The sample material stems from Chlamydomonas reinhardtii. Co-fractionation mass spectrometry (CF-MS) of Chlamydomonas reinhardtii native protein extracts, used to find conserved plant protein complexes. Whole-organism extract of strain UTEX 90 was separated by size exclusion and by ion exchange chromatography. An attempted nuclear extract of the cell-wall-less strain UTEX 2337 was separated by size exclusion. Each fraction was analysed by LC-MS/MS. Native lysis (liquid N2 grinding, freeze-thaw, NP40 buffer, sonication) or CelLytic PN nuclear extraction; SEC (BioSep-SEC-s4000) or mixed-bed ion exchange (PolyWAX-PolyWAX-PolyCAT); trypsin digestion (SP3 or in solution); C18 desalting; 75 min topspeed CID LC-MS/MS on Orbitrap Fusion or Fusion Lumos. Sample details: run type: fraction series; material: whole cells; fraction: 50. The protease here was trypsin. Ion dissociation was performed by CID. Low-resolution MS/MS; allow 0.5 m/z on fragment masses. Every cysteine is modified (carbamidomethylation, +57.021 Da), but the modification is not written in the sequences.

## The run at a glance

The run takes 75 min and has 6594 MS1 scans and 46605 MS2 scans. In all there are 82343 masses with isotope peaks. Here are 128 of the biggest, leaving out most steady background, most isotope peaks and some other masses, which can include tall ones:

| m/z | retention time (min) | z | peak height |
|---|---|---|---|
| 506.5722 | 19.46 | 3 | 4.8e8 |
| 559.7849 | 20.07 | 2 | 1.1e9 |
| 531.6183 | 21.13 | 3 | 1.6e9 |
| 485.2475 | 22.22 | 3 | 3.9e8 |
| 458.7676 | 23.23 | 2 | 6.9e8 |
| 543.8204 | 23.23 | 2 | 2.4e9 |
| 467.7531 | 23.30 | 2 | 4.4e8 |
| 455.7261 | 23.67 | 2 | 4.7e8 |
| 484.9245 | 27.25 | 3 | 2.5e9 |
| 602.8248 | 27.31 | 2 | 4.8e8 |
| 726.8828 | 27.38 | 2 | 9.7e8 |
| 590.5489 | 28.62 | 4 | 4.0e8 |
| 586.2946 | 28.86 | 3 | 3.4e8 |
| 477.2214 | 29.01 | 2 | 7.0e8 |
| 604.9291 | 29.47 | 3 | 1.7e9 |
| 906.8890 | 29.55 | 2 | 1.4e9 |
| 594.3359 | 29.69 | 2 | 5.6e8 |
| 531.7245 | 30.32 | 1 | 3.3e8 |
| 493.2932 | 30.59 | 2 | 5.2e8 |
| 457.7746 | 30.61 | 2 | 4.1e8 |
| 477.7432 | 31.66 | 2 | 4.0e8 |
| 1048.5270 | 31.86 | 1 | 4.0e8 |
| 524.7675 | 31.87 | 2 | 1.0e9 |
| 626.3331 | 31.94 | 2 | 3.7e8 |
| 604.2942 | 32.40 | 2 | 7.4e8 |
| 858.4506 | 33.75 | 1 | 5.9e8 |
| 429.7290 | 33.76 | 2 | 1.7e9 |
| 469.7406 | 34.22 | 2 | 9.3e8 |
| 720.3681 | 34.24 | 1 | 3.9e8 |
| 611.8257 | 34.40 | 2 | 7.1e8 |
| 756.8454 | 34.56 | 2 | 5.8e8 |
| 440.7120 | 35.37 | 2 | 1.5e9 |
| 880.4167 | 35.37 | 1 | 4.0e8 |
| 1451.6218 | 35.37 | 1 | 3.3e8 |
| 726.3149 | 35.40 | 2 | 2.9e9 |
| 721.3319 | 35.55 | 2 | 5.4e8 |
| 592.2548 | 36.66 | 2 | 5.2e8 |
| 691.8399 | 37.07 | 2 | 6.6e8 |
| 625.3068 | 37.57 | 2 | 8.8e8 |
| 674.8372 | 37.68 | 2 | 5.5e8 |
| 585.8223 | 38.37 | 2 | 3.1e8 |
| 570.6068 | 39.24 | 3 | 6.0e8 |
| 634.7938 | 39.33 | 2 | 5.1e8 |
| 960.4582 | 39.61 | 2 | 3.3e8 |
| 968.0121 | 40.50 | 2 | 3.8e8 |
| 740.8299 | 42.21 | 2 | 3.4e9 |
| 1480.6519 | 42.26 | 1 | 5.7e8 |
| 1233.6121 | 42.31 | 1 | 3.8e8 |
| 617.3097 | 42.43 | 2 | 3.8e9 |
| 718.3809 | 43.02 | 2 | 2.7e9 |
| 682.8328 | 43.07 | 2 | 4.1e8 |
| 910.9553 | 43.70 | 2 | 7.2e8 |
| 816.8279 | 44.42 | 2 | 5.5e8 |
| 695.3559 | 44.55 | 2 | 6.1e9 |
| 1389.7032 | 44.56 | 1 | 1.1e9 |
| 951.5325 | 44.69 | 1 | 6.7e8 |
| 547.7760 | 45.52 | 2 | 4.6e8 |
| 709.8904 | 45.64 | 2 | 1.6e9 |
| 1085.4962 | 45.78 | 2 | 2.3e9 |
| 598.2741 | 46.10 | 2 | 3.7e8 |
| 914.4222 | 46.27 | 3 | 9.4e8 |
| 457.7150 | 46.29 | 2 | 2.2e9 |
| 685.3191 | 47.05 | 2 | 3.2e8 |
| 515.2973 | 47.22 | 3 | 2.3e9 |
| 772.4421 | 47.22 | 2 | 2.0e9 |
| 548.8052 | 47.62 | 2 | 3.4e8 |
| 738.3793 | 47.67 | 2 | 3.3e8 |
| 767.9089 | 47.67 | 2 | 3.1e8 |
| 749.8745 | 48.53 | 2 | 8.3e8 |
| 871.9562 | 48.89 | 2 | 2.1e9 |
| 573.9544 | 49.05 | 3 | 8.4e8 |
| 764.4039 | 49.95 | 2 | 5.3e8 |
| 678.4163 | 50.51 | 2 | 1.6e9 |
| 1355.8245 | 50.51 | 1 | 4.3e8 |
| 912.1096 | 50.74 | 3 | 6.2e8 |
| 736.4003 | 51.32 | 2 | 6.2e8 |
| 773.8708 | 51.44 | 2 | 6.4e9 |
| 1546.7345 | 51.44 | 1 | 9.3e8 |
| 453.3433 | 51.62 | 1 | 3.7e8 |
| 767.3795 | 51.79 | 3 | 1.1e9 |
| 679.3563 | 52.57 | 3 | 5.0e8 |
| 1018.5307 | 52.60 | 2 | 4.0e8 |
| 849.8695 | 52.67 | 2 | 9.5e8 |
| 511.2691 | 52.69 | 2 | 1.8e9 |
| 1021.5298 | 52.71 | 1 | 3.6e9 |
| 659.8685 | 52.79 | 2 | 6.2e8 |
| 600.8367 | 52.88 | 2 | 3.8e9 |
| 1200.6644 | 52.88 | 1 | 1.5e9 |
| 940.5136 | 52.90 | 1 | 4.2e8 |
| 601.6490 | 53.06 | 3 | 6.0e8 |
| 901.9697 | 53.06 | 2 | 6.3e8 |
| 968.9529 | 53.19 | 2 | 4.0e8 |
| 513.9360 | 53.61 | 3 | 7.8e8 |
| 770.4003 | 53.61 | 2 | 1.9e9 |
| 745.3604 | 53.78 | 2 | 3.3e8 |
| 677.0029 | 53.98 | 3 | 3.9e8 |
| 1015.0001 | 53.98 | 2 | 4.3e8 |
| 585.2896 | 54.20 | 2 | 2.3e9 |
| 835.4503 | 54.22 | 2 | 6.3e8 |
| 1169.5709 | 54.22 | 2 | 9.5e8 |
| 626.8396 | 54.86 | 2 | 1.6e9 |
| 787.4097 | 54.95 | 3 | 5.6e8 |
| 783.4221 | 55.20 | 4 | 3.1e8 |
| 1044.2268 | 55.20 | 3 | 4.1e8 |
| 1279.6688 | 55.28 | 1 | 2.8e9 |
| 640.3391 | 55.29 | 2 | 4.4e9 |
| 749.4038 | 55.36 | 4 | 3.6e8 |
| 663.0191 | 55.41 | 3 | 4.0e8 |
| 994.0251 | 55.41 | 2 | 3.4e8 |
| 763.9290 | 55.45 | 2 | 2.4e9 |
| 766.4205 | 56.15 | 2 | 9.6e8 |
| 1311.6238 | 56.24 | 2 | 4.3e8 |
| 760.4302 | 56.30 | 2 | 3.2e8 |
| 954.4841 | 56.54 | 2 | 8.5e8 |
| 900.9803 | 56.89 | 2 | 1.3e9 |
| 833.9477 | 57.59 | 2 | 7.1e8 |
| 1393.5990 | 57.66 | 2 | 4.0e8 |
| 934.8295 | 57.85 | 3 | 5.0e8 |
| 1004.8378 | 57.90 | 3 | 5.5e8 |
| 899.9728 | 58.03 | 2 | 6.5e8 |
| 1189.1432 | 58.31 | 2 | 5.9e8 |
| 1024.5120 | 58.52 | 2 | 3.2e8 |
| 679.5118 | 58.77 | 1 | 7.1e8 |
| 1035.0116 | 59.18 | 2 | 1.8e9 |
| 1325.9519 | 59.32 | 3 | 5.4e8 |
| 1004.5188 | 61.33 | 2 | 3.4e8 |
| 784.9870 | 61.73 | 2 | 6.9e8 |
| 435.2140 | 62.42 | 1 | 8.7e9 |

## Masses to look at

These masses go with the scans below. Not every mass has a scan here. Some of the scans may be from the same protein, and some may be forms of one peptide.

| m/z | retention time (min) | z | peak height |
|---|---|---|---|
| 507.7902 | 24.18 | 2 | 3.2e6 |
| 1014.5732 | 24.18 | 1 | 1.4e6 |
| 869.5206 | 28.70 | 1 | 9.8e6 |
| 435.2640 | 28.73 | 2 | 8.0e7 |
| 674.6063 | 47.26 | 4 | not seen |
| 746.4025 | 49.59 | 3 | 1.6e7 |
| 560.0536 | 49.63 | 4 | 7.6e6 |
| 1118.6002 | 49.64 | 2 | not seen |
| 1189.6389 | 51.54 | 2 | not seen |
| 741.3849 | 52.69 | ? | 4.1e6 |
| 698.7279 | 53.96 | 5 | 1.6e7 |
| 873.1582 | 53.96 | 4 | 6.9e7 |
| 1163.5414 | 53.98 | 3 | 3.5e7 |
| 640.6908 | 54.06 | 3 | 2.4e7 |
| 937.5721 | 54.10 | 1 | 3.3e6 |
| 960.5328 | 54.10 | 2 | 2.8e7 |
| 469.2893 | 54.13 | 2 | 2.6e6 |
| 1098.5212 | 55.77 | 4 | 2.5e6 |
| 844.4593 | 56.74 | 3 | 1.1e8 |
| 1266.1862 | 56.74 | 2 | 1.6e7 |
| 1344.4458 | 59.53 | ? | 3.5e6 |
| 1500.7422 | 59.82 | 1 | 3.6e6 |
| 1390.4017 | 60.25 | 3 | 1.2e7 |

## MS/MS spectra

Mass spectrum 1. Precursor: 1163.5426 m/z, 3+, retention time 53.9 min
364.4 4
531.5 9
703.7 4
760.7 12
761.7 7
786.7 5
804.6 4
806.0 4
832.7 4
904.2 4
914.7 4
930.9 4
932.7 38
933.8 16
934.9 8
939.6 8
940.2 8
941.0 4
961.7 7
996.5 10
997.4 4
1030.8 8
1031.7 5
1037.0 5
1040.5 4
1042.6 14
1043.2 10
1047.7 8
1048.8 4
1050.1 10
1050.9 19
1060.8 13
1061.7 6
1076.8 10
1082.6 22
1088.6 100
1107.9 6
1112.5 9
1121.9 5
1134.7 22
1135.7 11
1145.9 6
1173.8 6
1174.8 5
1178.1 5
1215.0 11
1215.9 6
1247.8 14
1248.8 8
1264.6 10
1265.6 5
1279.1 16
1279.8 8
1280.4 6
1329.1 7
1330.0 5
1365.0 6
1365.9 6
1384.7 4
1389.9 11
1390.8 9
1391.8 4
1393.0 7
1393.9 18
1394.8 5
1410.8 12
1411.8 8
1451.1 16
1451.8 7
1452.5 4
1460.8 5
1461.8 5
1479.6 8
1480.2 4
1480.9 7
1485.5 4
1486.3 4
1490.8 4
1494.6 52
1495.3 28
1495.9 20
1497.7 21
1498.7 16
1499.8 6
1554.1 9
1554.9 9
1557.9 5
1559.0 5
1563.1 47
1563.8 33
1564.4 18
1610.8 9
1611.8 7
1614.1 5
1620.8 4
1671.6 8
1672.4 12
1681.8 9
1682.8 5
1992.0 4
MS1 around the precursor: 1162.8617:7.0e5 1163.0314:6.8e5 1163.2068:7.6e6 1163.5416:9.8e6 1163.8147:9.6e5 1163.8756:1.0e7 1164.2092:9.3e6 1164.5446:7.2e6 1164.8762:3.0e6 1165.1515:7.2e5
Possible peptides: {"LIHHSDEEVLTDACWALSYLSDGDN[Deamidated]DRIDK": 0.75, "LIHHSDEEVLTDACWALSYLSDGDNDRIDK isolated at M+1": 0.15}
Deamidation and a 13C precursor both add about 1 Da.
Source protein: Importin subunit alpha (CHLRE_04g215850v5, A8J9Q1)
Explained peaks (best match): 364.4 = b3; 531.5 = y4; 703.7 = b6; 832.7 = b7; 904.2 = b15 2+; 939.6 = b16 2+; 961.7 = b8; 996.5 = b17 2+; 1050.9 = y18 2+; 1060.8 = b9; 1061.7 = b9 isotope; 1076.8 = b28 3+; 1088.6 = y28 3+; 1112.5 = b19-H2O 2+; 1173.8 = b10; 1174.8 = b10 isotope; 1264.6 = y22 2+; 1279.1 = b22 2+; 1365.0 = b24 2+; 1389.9 = b12; 1390.8 = b12 isotope; 1393.9 = y24 2+; 1451.1 = y25 2+; 1460.8 = b13; 1461.8 = b13 isotope; 1479.6 = b26 2+; 1480.9 = y13-H2O; 1494.6 = y26 2+; 1557.9 = b27 2+; 1563.1 = y27 2+; 1620.8 = b14

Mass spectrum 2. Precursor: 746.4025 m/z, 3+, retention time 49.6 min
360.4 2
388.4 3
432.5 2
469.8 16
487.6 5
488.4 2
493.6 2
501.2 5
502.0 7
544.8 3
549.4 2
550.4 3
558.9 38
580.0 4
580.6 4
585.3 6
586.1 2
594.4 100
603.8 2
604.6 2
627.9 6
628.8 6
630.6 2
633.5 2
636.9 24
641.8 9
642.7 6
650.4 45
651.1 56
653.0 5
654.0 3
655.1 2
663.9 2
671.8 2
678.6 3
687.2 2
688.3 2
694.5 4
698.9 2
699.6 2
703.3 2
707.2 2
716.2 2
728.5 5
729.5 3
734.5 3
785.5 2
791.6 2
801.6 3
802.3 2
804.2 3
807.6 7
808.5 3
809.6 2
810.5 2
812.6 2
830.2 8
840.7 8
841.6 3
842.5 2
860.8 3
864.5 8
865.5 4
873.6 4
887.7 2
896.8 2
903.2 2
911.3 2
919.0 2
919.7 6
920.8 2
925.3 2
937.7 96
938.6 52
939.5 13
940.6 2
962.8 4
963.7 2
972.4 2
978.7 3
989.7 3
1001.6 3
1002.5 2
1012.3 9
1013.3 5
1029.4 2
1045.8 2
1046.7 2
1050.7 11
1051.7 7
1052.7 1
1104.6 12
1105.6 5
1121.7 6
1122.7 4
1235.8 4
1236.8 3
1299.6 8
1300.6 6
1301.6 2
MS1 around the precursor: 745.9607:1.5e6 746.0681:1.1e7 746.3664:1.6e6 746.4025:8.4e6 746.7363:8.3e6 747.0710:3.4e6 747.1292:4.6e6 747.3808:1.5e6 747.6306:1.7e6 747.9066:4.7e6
Possible peptides: {"CRDYVLGHN[Deamidated]ALPPLLEQLK": 0.50, "CRDYVLGHNALPPLLEQLK isolated at M+1": 0.35}
Deamidation and a 13C precursor both add about 1 Da.
Source protein: Importin subunit alpha (CHLRE_04g215850v5, A8J9Q1)
Explained peaks (best match): 388.4 = y3; 558.9 = b9 2+; 594.4 = b10 2+; 641.8 = b11-H2O 2+; 651.1 = b11 2+; 694.5 = b5; 699.6 = b12 2+; 807.6 = b6; 808.5 = b6 isotope; 840.7 = y7; 841.6 = y7 isotope; 864.5 = b7; 865.5 = b7 isotope; 937.7 = y8; 938.6 = y8 isotope; 989.7 = b17 2+; 1001.6 = b8; 1002.5 = b8 isotope; 1050.7 = y9; 1051.7 = y9 isotope; 1104.6 = y10-NH3; 1105.6 = y10-NH3 isotope; 1121.7 = y10; 1122.7 = y10 isotope

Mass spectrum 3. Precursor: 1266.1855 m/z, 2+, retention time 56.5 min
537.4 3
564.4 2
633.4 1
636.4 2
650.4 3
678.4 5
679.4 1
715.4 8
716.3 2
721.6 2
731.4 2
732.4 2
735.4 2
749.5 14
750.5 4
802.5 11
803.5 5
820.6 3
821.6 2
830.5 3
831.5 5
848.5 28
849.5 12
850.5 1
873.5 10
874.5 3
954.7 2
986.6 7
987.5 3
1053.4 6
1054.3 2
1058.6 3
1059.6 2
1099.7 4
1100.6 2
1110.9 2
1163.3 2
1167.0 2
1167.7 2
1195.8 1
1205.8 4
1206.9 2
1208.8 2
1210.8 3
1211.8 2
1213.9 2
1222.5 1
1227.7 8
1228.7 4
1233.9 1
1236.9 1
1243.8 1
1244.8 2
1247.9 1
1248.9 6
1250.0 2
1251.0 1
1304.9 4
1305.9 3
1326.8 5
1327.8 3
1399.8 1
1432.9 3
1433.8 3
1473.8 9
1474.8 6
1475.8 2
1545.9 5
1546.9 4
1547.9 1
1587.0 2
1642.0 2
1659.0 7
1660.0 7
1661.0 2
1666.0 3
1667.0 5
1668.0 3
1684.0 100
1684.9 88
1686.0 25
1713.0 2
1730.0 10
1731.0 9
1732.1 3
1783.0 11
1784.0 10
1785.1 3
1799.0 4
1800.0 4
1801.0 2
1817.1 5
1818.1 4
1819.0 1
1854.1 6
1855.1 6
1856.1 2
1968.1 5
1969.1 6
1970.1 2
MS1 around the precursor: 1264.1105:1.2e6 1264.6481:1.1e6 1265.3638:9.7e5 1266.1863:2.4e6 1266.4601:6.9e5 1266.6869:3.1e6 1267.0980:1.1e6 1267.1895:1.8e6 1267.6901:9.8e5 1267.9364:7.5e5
Possible peptides: {"VVIDHNAVPIFVQLLASPNDDVR": 0.99}
Source protein: Importin subunit alpha (CHLRE_04g215850v5, A8J9Q1)
Explained peaks: 564.4 = b5; 650.4 = a6; 678.4 = b6; 679.4 = b6 isotope; 715.4 = y6; 716.3 = y6 isotope; 732.4 = b7-NH3; 749.5 = b7; 750.5 = b7 isotope; 802.5 = y7; 803.5 = y7 isotope; 820.6 = a8; 830.5 = b8-H2O; 831.5 = b8-NH3; 848.5 = b8; 849.5 = b8 isotope; 873.5 = y8; 874.5 = y8 isotope; 986.6 = y9; 987.5 = y9 isotope; 1058.6 = b10; 1059.6 = b10 isotope; 1099.7 = y10; 1100.6 = y10 isotope; 1205.8 = b11; 1206.9 = b11 isotope; 1210.8 = y11-NH3; 1211.8 = y11-NH3 isotope; 1227.7 = y11; 1228.7 = y11 isotope; 1304.9 = b12; 1305.9 = b12 isotope; 1326.8 = y12; 1327.8 = y12 isotope; 1432.9 = b13; 1433.8 = b13 isotope; 1473.8 = y13; 1474.8 = y13 isotope; 1545.9 = b14; 1546.9 = b14 isotope; 1587.0 = y14; 1659.0 = b15; 1660.0 = b15 isotope; 1666.0 = y15-H2O; 1667.0 = y15-NH3; 1668.0 = y15-NH3 isotope; 1684.0 = y15; 1684.9 = y15 isotope; 1730.0 = b16; 1731.0 = b16 isotope; 1783.0 = y16; 1784.0 = y16 isotope; 1799.0 = b17-H2O; 1817.1 = b17; 1818.1 = b17 isotope; 1854.1 = y17; 1855.1 = y17 isotope; 1968.1 = y18; 1969.1 = y18 isotope

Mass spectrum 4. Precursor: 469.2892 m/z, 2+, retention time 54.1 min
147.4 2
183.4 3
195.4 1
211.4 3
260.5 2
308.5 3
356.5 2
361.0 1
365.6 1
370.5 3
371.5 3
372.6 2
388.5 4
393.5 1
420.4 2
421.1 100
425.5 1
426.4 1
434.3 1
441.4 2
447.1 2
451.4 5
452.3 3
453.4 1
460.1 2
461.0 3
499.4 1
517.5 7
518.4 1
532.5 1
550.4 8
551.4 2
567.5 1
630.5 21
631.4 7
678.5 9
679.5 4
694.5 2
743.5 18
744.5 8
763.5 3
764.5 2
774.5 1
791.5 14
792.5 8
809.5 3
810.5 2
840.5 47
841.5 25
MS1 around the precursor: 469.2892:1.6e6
Possible peptides: {"PPLLEQLK": 0.99}
Source protein: Importin subunit alpha (CHLRE_04g215850v5, A8J9Q1)
Explained peaks: 260.5 = y2; 308.5 = b3; 388.5 = y3; 421.1 = y7 2+; 517.5 = y4; 518.4 = y4 isotope; 550.4 = b5; 551.4 = b5 isotope; 630.5 = y5; 631.4 = y5 isotope; 678.5 = b6; 679.5 = b6 isotope; 743.5 = y6; 744.5 = y6 isotope; 763.5 = a7; 791.5 = b7; 792.5 = b7 isotope; 840.5 = y7; 841.5 = y7 isotope

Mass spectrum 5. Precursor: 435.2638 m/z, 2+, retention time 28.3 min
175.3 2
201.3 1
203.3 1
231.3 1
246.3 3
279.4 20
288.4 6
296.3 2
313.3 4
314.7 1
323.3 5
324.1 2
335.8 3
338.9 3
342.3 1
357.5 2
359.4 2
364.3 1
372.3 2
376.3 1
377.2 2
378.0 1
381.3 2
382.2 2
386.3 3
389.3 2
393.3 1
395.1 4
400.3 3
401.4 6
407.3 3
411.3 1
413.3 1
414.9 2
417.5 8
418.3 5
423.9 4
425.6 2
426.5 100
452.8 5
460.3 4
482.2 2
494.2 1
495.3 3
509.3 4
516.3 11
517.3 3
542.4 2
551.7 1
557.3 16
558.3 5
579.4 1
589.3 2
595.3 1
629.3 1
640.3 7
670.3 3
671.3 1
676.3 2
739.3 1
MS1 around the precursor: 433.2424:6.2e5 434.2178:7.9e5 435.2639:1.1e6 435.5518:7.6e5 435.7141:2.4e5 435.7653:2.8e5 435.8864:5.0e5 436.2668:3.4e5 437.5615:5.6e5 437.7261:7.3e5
Possible peptides: {"QALPTLAR": 0.99}
Source protein: Importin subunit alpha (CHLRE_04g215850v5, A8J9Q1)
Explained peaks: 246.3 = y2; 279.4 = y5 2+; 296.3 = b3-NH3; 313.3 = b3; 335.8 = y6 2+; 359.4 = y3; 426.5 = prec-H2O 2+; 460.3 = y4; 557.3 = y5; 558.3 = y5 isotope; 670.3 = y6; 671.3 = y6 isotope

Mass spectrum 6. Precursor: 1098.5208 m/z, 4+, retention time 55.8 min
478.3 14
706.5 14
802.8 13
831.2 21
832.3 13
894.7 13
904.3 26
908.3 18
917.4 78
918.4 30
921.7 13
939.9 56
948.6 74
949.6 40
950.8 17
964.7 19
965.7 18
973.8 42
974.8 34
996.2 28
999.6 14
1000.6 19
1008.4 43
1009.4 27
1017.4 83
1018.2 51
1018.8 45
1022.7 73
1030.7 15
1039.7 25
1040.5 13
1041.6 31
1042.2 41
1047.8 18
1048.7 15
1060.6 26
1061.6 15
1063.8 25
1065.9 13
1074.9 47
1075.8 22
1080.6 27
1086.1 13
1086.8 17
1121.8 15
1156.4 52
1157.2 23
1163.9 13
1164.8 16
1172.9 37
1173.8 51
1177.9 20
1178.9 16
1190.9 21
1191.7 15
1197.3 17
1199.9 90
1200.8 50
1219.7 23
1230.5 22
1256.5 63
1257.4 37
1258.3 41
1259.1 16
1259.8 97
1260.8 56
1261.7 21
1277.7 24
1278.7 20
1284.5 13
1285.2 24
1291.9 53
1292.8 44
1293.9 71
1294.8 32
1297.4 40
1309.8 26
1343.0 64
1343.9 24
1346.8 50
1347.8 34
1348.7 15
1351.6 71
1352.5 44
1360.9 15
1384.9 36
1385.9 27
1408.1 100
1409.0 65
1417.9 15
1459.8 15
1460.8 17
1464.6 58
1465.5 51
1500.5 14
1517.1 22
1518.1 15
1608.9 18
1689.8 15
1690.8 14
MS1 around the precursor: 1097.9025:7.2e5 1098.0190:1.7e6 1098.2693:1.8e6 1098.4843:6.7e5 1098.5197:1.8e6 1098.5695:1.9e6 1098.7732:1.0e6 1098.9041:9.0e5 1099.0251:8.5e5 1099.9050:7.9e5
Possible peptides: {"LIHHSDEEVLTDACWALSYLSDGDN[Deamidated]DRIDKVIESGVCR isolated at M+2": 0.65, "LIHHSDEEVLTDACWALSYLSDGDNDRIDKVIESGVCR isolated at M+3": 0.20}
Deamidation and a 13C precursor both add about 1 Da.
Source protein: Importin subunit alpha (CHLRE_04g215850v5, A8J9Q1)
Explained peaks (best match): 904.3 = b15 2+ or b24-H2O 3+; 948.6 = b25 3+; 996.2 = b17 2+; 1039.7 = b18 2+; 1047.8 = y9; 1048.7 = y9 isotope; 1060.6 = b9; 1061.6 = b9 isotope; 1074.9 = y19 2+; 1156.4 = y20 2+; 1177.9 = b20 2+; 1199.9 = y21 2+; 1256.5 = y22 2+; 1343.0 = y35 3+; 1384.9 = y24 2+; 1460.8 = b13; 1608.9 = y28 2+

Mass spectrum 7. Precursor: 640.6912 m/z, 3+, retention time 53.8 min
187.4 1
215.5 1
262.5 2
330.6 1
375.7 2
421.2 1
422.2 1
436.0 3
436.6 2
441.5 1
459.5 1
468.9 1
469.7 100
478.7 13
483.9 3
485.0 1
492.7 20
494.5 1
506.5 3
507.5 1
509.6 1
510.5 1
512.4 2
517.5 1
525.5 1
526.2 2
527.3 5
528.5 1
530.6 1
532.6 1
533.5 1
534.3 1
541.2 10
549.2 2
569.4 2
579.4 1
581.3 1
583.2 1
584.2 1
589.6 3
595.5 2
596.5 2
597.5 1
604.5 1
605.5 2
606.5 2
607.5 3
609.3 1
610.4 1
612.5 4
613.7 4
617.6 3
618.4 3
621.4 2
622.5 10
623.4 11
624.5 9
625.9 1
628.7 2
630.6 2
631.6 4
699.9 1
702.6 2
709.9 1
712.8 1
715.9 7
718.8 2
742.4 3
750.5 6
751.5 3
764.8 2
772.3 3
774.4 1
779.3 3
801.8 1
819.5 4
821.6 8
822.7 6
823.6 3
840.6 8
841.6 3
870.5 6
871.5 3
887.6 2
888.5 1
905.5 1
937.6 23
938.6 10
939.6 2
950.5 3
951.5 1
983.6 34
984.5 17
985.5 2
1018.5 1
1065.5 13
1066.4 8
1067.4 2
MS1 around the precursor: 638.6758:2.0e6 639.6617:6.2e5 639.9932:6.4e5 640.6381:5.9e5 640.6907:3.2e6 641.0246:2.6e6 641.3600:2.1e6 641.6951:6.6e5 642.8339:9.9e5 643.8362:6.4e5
Possible peptides: {"DYVLGHNALPPLLEQLK": 0.99}
Source protein: Importin subunit alpha (CHLRE_04g215850v5, A8J9Q1)
Explained peaks: 436.0 = b8 2+; 469.7 = y8 2+; 492.7 = b9 2+; 526.2 = y9 2+; 541.2 = b10 2+; 589.6 = b11 2+; 612.5 = y5-H2O; 772.3 = y14 2+; 821.6 = y15 2+; 840.6 = y7; 841.6 = y7 isotope; 870.5 = b8; 871.5 = b8 isotope; 937.6 = y8; 938.6 = y8 isotope; 983.6 = b9; 984.5 = b9 isotope

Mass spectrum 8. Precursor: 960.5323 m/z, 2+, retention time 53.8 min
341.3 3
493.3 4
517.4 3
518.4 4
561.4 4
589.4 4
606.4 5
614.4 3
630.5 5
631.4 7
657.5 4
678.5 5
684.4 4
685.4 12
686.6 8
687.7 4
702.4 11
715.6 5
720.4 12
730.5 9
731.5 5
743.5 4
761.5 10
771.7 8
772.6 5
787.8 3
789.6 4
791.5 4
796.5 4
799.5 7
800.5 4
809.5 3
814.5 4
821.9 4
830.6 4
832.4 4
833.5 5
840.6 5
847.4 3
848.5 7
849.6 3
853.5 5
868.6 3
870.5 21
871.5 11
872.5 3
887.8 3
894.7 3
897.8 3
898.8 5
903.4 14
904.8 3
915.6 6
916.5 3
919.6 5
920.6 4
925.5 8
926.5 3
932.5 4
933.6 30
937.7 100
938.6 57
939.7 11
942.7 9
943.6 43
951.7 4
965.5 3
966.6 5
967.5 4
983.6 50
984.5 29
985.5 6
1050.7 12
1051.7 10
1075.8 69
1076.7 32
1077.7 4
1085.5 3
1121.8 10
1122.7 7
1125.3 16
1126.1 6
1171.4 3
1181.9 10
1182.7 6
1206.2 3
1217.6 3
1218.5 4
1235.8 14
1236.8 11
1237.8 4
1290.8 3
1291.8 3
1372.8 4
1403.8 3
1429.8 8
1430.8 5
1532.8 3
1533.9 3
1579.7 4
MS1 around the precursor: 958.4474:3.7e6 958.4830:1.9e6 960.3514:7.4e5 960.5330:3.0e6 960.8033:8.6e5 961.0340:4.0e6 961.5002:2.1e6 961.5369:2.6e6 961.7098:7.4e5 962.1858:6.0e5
The same neutral mass as scan 7, in a different charge state and at about the same time. The peaks in common include scan 7's b8, b9, y7 and y8.
Possible peptides: {"DYVLGHNALPPLLEQLK": 0.99}
Source protein: Importin subunit alpha (CHLRE_04g215850v5, A8J9Q1)
Explained peaks: 517.4 = y4; 561.4 = y10 2+; 630.5 = y5; 657.5 = a6; 685.4 = b6; 702.4 = b13 2+; 743.5 = y6; 799.5 = b7; 800.5 = b7 isotope; 840.6 = y7; 853.5 = b8-NH3; 870.5 = b8; 871.5 = b8 isotope; 903.4 = y16 2+; 919.6 = y8-H2O; 937.7 = y8; 938.6 = y8 isotope; 965.5 = b9-H2O; 966.6 = b9-NH3; 967.5 = b9-NH3 isotope; 983.6 = b9; 984.5 = b9 isotope; 1050.7 = y9; 1051.7 = y9 isotope; 1121.8 = y10; 1122.7 = y10 isotope; 1235.8 = y11; 1236.8 = y11 isotope; 1290.8 = b12; 1291.8 = b12 isotope; 1372.8 = y12; 1403.8 = b13; 1429.8 = y13; 1430.8 = y13 isotope; 1532.8 = b14; 1533.9 = b14 isotope

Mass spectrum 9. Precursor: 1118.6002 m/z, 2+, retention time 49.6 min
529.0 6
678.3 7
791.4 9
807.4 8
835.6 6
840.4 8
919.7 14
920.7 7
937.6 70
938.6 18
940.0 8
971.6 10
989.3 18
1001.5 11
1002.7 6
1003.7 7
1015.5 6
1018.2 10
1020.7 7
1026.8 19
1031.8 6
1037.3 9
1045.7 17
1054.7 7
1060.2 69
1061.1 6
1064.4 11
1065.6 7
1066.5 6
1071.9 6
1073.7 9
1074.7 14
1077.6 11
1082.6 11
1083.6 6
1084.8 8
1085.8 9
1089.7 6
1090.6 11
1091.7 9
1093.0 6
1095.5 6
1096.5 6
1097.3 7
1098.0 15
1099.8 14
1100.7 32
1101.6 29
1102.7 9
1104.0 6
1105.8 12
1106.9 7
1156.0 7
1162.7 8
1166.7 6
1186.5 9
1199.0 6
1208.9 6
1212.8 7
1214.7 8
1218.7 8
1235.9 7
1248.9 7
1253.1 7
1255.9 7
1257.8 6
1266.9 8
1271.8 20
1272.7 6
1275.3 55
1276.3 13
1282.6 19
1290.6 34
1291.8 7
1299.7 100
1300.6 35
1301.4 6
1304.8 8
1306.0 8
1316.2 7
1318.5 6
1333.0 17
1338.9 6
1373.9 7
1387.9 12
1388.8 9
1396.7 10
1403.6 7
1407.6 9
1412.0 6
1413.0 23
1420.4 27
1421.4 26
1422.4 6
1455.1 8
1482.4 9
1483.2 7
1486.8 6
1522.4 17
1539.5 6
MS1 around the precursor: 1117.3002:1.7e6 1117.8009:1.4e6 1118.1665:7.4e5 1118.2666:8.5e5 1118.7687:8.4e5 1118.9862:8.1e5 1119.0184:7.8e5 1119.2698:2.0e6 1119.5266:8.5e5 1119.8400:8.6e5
Relative to scan 7, the neutral mass is about 316.13 Da heavier. Recurring here: scan 7's y7 and y8. Shifted by that mass: that scan's b8 to 1186.5 (b10 here), b9 to 1299.7 (b11 here).
Possible peptides: {"CRDYVLGHNALPPLLEQLK": 0.90}
Source protein: Importin subunit alpha (CHLRE_04g215850v5, A8J9Q1)
Explained peaks: 807.4 = b6; 840.4 = y7; 937.6 = y8; 938.6 = y8 isotope; 1001.5 = b8; 1045.7 = b18 2+; 1186.5 = b10; 1218.7 = y11-NH3; 1282.6 = b11-NH3; 1299.7 = b11; 1300.6 = b11 isotope; 1396.7 = b12

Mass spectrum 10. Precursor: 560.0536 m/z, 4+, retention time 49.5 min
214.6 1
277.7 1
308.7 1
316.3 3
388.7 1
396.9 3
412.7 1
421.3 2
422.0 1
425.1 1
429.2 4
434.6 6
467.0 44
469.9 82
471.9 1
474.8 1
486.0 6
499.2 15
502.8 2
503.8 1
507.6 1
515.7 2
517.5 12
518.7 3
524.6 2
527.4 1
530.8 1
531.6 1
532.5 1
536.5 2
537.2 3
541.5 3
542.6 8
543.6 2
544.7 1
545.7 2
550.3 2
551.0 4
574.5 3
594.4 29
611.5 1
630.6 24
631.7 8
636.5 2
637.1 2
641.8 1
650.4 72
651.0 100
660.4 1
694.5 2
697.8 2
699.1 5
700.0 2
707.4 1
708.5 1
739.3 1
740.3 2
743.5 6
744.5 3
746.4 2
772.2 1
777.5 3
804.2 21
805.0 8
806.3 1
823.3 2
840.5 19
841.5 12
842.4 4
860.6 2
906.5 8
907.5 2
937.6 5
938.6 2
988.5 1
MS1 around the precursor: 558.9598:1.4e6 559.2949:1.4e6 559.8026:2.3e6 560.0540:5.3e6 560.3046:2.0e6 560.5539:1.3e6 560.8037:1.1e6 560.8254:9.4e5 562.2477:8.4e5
Possible peptides: {"CRDYVLGHNALPPLLEQLK isolated at M+1": 0.90}
Source protein: Importin subunit alpha (CHLRE_04g215850v5, A8J9Q1)
Explained peaks: 630.6 = y5; 631.7 = y5 isotope; 650.4 = b11 2+; 699.1 = b12 2+; 743.5 = y6; 744.5 = y6 isotope; 804.2 = b14 2+; 840.5 = y7; 841.5 = y7 isotope; 937.6 = y8; 938.6 = y8 isotope

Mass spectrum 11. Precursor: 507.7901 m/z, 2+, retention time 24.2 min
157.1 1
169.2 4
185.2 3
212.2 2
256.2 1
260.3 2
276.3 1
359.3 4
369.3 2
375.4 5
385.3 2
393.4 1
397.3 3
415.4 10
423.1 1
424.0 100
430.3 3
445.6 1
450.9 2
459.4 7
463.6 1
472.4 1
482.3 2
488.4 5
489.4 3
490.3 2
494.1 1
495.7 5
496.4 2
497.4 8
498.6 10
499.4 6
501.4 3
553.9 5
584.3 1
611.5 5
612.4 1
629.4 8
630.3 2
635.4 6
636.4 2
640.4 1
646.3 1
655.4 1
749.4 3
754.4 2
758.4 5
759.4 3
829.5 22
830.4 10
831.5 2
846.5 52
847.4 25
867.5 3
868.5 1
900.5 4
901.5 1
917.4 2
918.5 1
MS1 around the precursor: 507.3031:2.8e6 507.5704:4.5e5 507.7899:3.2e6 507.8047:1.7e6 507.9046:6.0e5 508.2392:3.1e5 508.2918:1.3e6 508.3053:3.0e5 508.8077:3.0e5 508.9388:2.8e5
Possible peptides: {"PAPNFIVTR": 0.99}
Source protein: Importin subunit alpha (CHLRE_04g215850v5, A8J9Q1)
Explained peaks: 169.2 = b2; 424.0 = y7 2+; 459.4 = y8 2+; 488.4 = y4; 498.6 = prec-H2O 2+; 635.4 = y5; 636.4 = y5 isotope; 749.4 = y6; 829.5 = y7-NH3; 830.4 = y7-NH3 isotope; 846.5 = y7; 847.4 = y7 isotope; 900.5 = y8-NH3; 901.5 = y8-NH3 isotope

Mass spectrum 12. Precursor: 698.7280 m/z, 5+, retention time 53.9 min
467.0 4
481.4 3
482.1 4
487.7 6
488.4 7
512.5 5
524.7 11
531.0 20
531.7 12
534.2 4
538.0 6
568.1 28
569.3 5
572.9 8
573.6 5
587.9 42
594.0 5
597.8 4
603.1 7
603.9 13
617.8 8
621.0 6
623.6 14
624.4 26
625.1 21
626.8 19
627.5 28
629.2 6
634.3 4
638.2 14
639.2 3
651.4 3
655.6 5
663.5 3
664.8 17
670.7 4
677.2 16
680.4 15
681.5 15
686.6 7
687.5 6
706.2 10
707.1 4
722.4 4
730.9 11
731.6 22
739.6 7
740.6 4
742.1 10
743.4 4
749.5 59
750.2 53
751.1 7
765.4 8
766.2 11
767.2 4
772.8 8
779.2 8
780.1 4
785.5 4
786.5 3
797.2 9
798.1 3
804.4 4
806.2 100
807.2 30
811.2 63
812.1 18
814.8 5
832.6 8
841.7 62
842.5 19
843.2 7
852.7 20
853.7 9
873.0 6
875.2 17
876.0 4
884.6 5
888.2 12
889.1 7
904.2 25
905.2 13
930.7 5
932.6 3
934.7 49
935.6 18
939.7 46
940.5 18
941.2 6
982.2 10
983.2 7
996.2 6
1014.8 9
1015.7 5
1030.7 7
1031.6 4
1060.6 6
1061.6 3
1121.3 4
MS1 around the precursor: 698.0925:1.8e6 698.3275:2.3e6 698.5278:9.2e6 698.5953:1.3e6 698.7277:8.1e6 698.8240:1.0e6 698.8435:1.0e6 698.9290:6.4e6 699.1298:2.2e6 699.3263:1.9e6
Possible peptides: {"LIHHSDEEVLTDACWALSYLSDGDNDRIDK isolated at M+2": 0.95}
Source protein: Importin subunit alpha (CHLRE_04g215850v5, A8J9Q1)
Explained peaks: 531.0 = y4; 587.9 = b5; 730.9 = b13 2+; 742.1 = y6-H2O; 749.5 = y13 2+; 811.2 = b14 2+; 841.7 = y15 2+; 852.7 = b22 3+; 875.2 = y7; 876.0 = y7 isotope; 934.7 = y16 2+; 939.7 = b16 2+; 1014.8 = y17 2+

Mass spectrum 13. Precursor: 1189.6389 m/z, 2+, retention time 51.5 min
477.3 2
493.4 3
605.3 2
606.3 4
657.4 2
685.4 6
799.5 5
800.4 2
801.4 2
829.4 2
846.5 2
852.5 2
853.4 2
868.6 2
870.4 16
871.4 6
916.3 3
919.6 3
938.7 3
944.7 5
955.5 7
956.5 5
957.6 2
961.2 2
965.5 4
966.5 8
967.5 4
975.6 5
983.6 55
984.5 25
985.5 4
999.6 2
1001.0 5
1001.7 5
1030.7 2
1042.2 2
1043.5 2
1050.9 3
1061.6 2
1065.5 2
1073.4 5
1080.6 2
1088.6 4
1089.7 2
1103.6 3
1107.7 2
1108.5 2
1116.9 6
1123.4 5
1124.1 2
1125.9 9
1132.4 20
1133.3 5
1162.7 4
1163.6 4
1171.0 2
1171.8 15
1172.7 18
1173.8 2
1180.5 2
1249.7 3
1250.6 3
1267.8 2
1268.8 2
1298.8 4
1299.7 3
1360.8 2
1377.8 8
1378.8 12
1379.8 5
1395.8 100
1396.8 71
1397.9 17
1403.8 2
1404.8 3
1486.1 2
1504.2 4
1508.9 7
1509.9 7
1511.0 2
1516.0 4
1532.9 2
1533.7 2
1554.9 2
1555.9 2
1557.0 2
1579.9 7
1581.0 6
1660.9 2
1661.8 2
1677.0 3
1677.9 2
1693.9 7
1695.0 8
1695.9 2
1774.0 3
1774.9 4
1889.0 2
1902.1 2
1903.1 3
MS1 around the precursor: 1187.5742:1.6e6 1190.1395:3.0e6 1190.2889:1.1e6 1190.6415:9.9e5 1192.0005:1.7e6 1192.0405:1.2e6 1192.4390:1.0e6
Against scan 7, this peptide measures about 458.21 Da heavier. Recurring here: that scan's b8 and b9. Shifted by that mass: scan 7's y7 to 1298.8 (y11 here), y8 to 1395.8 (y12 here).
Possible peptides: {"DYVLGHNALPPLLEQLKENSK": 0.99}
Source protein: Importin subunit alpha (CHLRE_04g215850v5, A8J9Q1)
Explained peaks: 477.3 = y4; 605.3 = y5; 685.4 = b6; 799.5 = b7; 800.4 = b7 isotope; 829.4 = y7-NH3; 846.5 = y7; 852.5 = b8-H2O; 853.4 = b8-NH3; 870.4 = b8; 871.4 = b8 isotope; 955.5 = a9; 965.5 = b9-H2O; 966.5 = b9-NH3; 967.5 = b9-NH3 isotope; 975.6 = y8; 983.6 = b9; 984.5 = b9 isotope; 1080.6 = b10; 1088.6 = y9; 1089.7 = y9 isotope; 1132.4 = y20 2+; 1298.8 = y11; 1299.7 = y11 isotope; 1377.8 = y12-H2O; 1378.8 = y12-NH3; 1379.8 = y12-NH3 isotope; 1395.8 = y12; 1396.8 = y12 isotope; 1403.8 = b13; 1404.8 = b13 isotope; 1508.9 = y13; 1509.9 = y13 isotope; 1532.9 = b14; 1533.7 = b14 isotope; 1579.9 = y14; 1581.0 = y14 isotope; 1660.9 = b15; 1661.8 = b15 isotope; 1677.0 = y15-NH3; 1677.9 = y15-NH3 isotope; 1693.9 = y15; 1695.0 = y15 isotope; 1774.0 = b16; 1774.9 = b16 isotope; 1902.1 = b17; 1903.1 = b17 isotope

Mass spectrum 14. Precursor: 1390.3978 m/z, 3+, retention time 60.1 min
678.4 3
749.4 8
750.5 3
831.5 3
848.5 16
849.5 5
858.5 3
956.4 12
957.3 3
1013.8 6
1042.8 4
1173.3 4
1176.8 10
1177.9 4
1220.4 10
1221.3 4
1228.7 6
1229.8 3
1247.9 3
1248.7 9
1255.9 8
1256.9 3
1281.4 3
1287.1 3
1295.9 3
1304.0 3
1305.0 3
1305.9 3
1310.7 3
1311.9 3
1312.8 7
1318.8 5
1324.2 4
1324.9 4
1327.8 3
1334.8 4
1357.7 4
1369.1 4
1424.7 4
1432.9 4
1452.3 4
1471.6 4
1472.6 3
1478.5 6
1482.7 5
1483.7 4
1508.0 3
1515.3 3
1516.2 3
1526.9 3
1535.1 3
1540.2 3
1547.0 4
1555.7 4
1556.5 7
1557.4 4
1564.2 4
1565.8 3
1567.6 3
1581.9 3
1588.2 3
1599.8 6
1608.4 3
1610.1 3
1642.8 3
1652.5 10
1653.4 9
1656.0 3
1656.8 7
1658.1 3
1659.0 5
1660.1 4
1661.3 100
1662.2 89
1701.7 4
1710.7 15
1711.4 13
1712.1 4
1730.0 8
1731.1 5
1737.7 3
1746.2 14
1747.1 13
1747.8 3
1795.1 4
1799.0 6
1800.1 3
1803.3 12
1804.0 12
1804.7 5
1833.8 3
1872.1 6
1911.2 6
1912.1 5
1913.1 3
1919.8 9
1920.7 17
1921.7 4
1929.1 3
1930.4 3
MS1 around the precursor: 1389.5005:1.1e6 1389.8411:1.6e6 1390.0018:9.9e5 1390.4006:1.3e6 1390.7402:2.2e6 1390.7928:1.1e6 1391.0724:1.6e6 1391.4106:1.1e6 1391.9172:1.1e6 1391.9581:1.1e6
Against scan 3, this peptide measures about 1637.82 Da heavier. Shared peaks include that scan's b6, b7, b8, b13, b15 and b16.
Possible peptides: {"VVIDHNAVPIFVQLLASPNDDVREQ[Deamidated]AVWALGNIAGDSPK": 0.50, "VVIDHNAVPIFVQLLASPN[Deamidated]DDVREQAVWALGNIAGDSPK": 0.40}
Same sequence; the site is what is uncertain.
Source protein: Importin subunit alpha (CHLRE_04g215850v5, A8J9Q1)
Explained peaks (best match): 678.4 = b6; 749.4 = b7; 750.5 = b7 isotope; 848.5 = b8; 849.5 = b8 isotope; 858.5 = y9; 1176.8 = y22 2+; 1220.4 = y23 2+; 1228.7 = y12; 1229.8 = y12 isotope; 1255.9 = y24 2+; 1327.8 = y13; 1432.9 = b13; 1482.7 = y28 2+; 1652.5 = y31-H2O 2+; 1656.8 = y16; 1659.0 = b15; 1660.1 = b15 isotope; 1661.3 = y31 2+; 1710.7 = y32 2+; 1730.0 = b16; 1731.1 = b16 isotope; 1746.2 = y33 2+; 1803.3 = y34 2+; 1872.1 = y35 2+; 1919.8 = b36 2+

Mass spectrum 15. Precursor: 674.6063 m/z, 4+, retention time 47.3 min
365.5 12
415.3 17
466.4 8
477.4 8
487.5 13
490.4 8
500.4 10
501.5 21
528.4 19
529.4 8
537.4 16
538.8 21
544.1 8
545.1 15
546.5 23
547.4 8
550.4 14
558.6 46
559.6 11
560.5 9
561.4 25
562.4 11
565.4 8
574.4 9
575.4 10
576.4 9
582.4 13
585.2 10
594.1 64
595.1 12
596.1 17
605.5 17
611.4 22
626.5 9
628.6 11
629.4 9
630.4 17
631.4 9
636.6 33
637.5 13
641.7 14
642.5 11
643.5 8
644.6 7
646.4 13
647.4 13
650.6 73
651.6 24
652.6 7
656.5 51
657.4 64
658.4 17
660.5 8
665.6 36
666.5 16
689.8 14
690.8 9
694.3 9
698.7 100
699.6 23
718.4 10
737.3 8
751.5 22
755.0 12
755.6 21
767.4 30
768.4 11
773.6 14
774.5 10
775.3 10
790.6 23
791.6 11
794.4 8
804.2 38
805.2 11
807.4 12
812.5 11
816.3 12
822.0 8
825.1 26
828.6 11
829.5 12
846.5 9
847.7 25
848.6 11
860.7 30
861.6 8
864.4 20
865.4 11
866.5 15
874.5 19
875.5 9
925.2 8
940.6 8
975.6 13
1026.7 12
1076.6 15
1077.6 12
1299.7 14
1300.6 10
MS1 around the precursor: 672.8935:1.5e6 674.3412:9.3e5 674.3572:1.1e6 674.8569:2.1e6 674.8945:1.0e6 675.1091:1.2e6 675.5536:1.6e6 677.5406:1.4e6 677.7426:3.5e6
Possible peptides: {"CRDYVLGHNALPPLLEQLKENSK isolated at M+1": 0.95}
Source protein: Importin subunit alpha (CHLRE_04g215850v5, A8J9Q1)
Explained peaks: 477.4 = y4; 501.5 = b8 2+; 558.6 = b9 2+; 565.4 = y15 3+; 594.1 = b10 2+; 650.6 = b11 2+; 694.3 = b5; 698.7 = y12 2+; 718.4 = y6; 755.0 = y13 2+; 790.6 = y14 2+; 804.2 = b14 2+; 807.4 = b6; 846.5 = y7; 847.7 = y15 2+; 860.7 = b15 2+; 864.4 = b7; 865.4 = b7 isotope; 925.2 = b16 2+; 975.6 = y8; 1299.7 = b11; 1300.6 = b11 isotope

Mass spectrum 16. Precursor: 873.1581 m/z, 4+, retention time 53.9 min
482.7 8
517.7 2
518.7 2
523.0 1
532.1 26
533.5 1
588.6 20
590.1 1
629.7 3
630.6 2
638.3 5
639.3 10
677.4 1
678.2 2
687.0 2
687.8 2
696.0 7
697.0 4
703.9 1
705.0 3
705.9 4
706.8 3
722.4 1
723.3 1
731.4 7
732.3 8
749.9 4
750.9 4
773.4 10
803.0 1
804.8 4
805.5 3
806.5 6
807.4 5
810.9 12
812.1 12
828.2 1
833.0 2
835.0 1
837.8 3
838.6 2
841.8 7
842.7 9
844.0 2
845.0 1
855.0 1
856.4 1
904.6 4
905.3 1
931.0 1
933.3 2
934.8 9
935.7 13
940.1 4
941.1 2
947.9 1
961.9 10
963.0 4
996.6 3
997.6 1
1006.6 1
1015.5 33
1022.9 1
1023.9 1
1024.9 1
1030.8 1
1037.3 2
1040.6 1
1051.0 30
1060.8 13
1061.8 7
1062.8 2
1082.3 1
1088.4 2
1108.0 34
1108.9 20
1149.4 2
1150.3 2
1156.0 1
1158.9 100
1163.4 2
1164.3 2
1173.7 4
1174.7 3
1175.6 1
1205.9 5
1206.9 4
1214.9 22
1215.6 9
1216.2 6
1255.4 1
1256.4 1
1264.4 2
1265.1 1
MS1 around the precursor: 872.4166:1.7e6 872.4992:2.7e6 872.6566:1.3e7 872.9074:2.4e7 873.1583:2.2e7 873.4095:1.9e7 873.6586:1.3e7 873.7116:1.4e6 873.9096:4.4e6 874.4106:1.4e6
Possible peptides: unassigned

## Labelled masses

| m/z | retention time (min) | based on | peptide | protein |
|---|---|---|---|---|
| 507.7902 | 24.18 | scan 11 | PAPNFIVTR | Importin subunit alpha (A8J9Q1) |
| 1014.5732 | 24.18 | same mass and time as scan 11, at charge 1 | PAPNFIVTR | Importin subunit alpha (A8J9Q1) |
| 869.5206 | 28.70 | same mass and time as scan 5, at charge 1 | QALPTLAR | Importin subunit alpha (A8J9Q1) |
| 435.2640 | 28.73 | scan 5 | QALPTLAR | Importin subunit alpha (A8J9Q1) |
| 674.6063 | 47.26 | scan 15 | CRDYVLGHNALPPLLEQLKENSK isolated at M+1 | Importin subunit alpha (A8J9Q1) |
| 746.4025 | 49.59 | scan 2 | CRDYVLGHN[Deamidated]ALPPLLEQLK (uncertain) | Importin subunit alpha (A8J9Q1) |
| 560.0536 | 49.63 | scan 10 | CRDYVLGHNALPPLLEQLK isolated at M+1 | Importin subunit alpha (A8J9Q1) |
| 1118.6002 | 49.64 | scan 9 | CRDYVLGHNALPPLLEQLK | Importin subunit alpha (A8J9Q1) |
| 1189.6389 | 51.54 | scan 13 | DYVLGHNALPPLLEQLKENSK | Importin subunit alpha (A8J9Q1) |
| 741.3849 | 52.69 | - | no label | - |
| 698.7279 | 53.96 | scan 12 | LIHHSDEEVLTDACWALSYLSDGDNDRIDK isolated at M+2 | Importin subunit alpha (A8J9Q1) |
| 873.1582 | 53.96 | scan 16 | no label | - |
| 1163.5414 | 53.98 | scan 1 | LIHHSDEEVLTDACWALSYLSDGDN[Deamidated]DRIDK (uncertain) | Importin subunit alpha (A8J9Q1) |
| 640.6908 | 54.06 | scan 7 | DYVLGHNALPPLLEQLK | Importin subunit alpha (A8J9Q1) |
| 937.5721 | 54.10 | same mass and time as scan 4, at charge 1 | PPLLEQLK | Importin subunit alpha (A8J9Q1) |
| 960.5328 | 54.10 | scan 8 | DYVLGHNALPPLLEQLK | Importin subunit alpha (A8J9Q1) |
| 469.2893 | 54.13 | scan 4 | PPLLEQLK | Importin subunit alpha (A8J9Q1) |
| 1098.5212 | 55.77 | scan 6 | LIHHSDEEVLTDACWALSYLSDGDN[Deamidated]DRIDKVIESGVCR isolated at M+2 (uncertain) | Importin subunit alpha (A8J9Q1) |
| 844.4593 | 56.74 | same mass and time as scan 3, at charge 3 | VVIDHNAVPIFVQLLASPNDDVR | Importin subunit alpha (A8J9Q1) |
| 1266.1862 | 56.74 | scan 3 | VVIDHNAVPIFVQLLASPNDDVR | Importin subunit alpha (A8J9Q1) |
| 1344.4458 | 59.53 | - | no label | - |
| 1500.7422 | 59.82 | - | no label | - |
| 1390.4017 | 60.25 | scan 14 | VVIDHNAVPIFVQLLASPNDDVREQ[Deamidated]AVWALGNIAGDSPK (site uncertain) | Importin subunit alpha (A8J9Q1) |

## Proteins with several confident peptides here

- Scans 1, 2, 3, 4, 5, 6, 7, 8, 9, 10, 11, 12, 13, 14 and 15: 11 peptides of Importin subunit alpha (CHLRE_04g215850v5, A8J9Q1). These scans cover residues 154-215 and 234-288 of its 555 residues.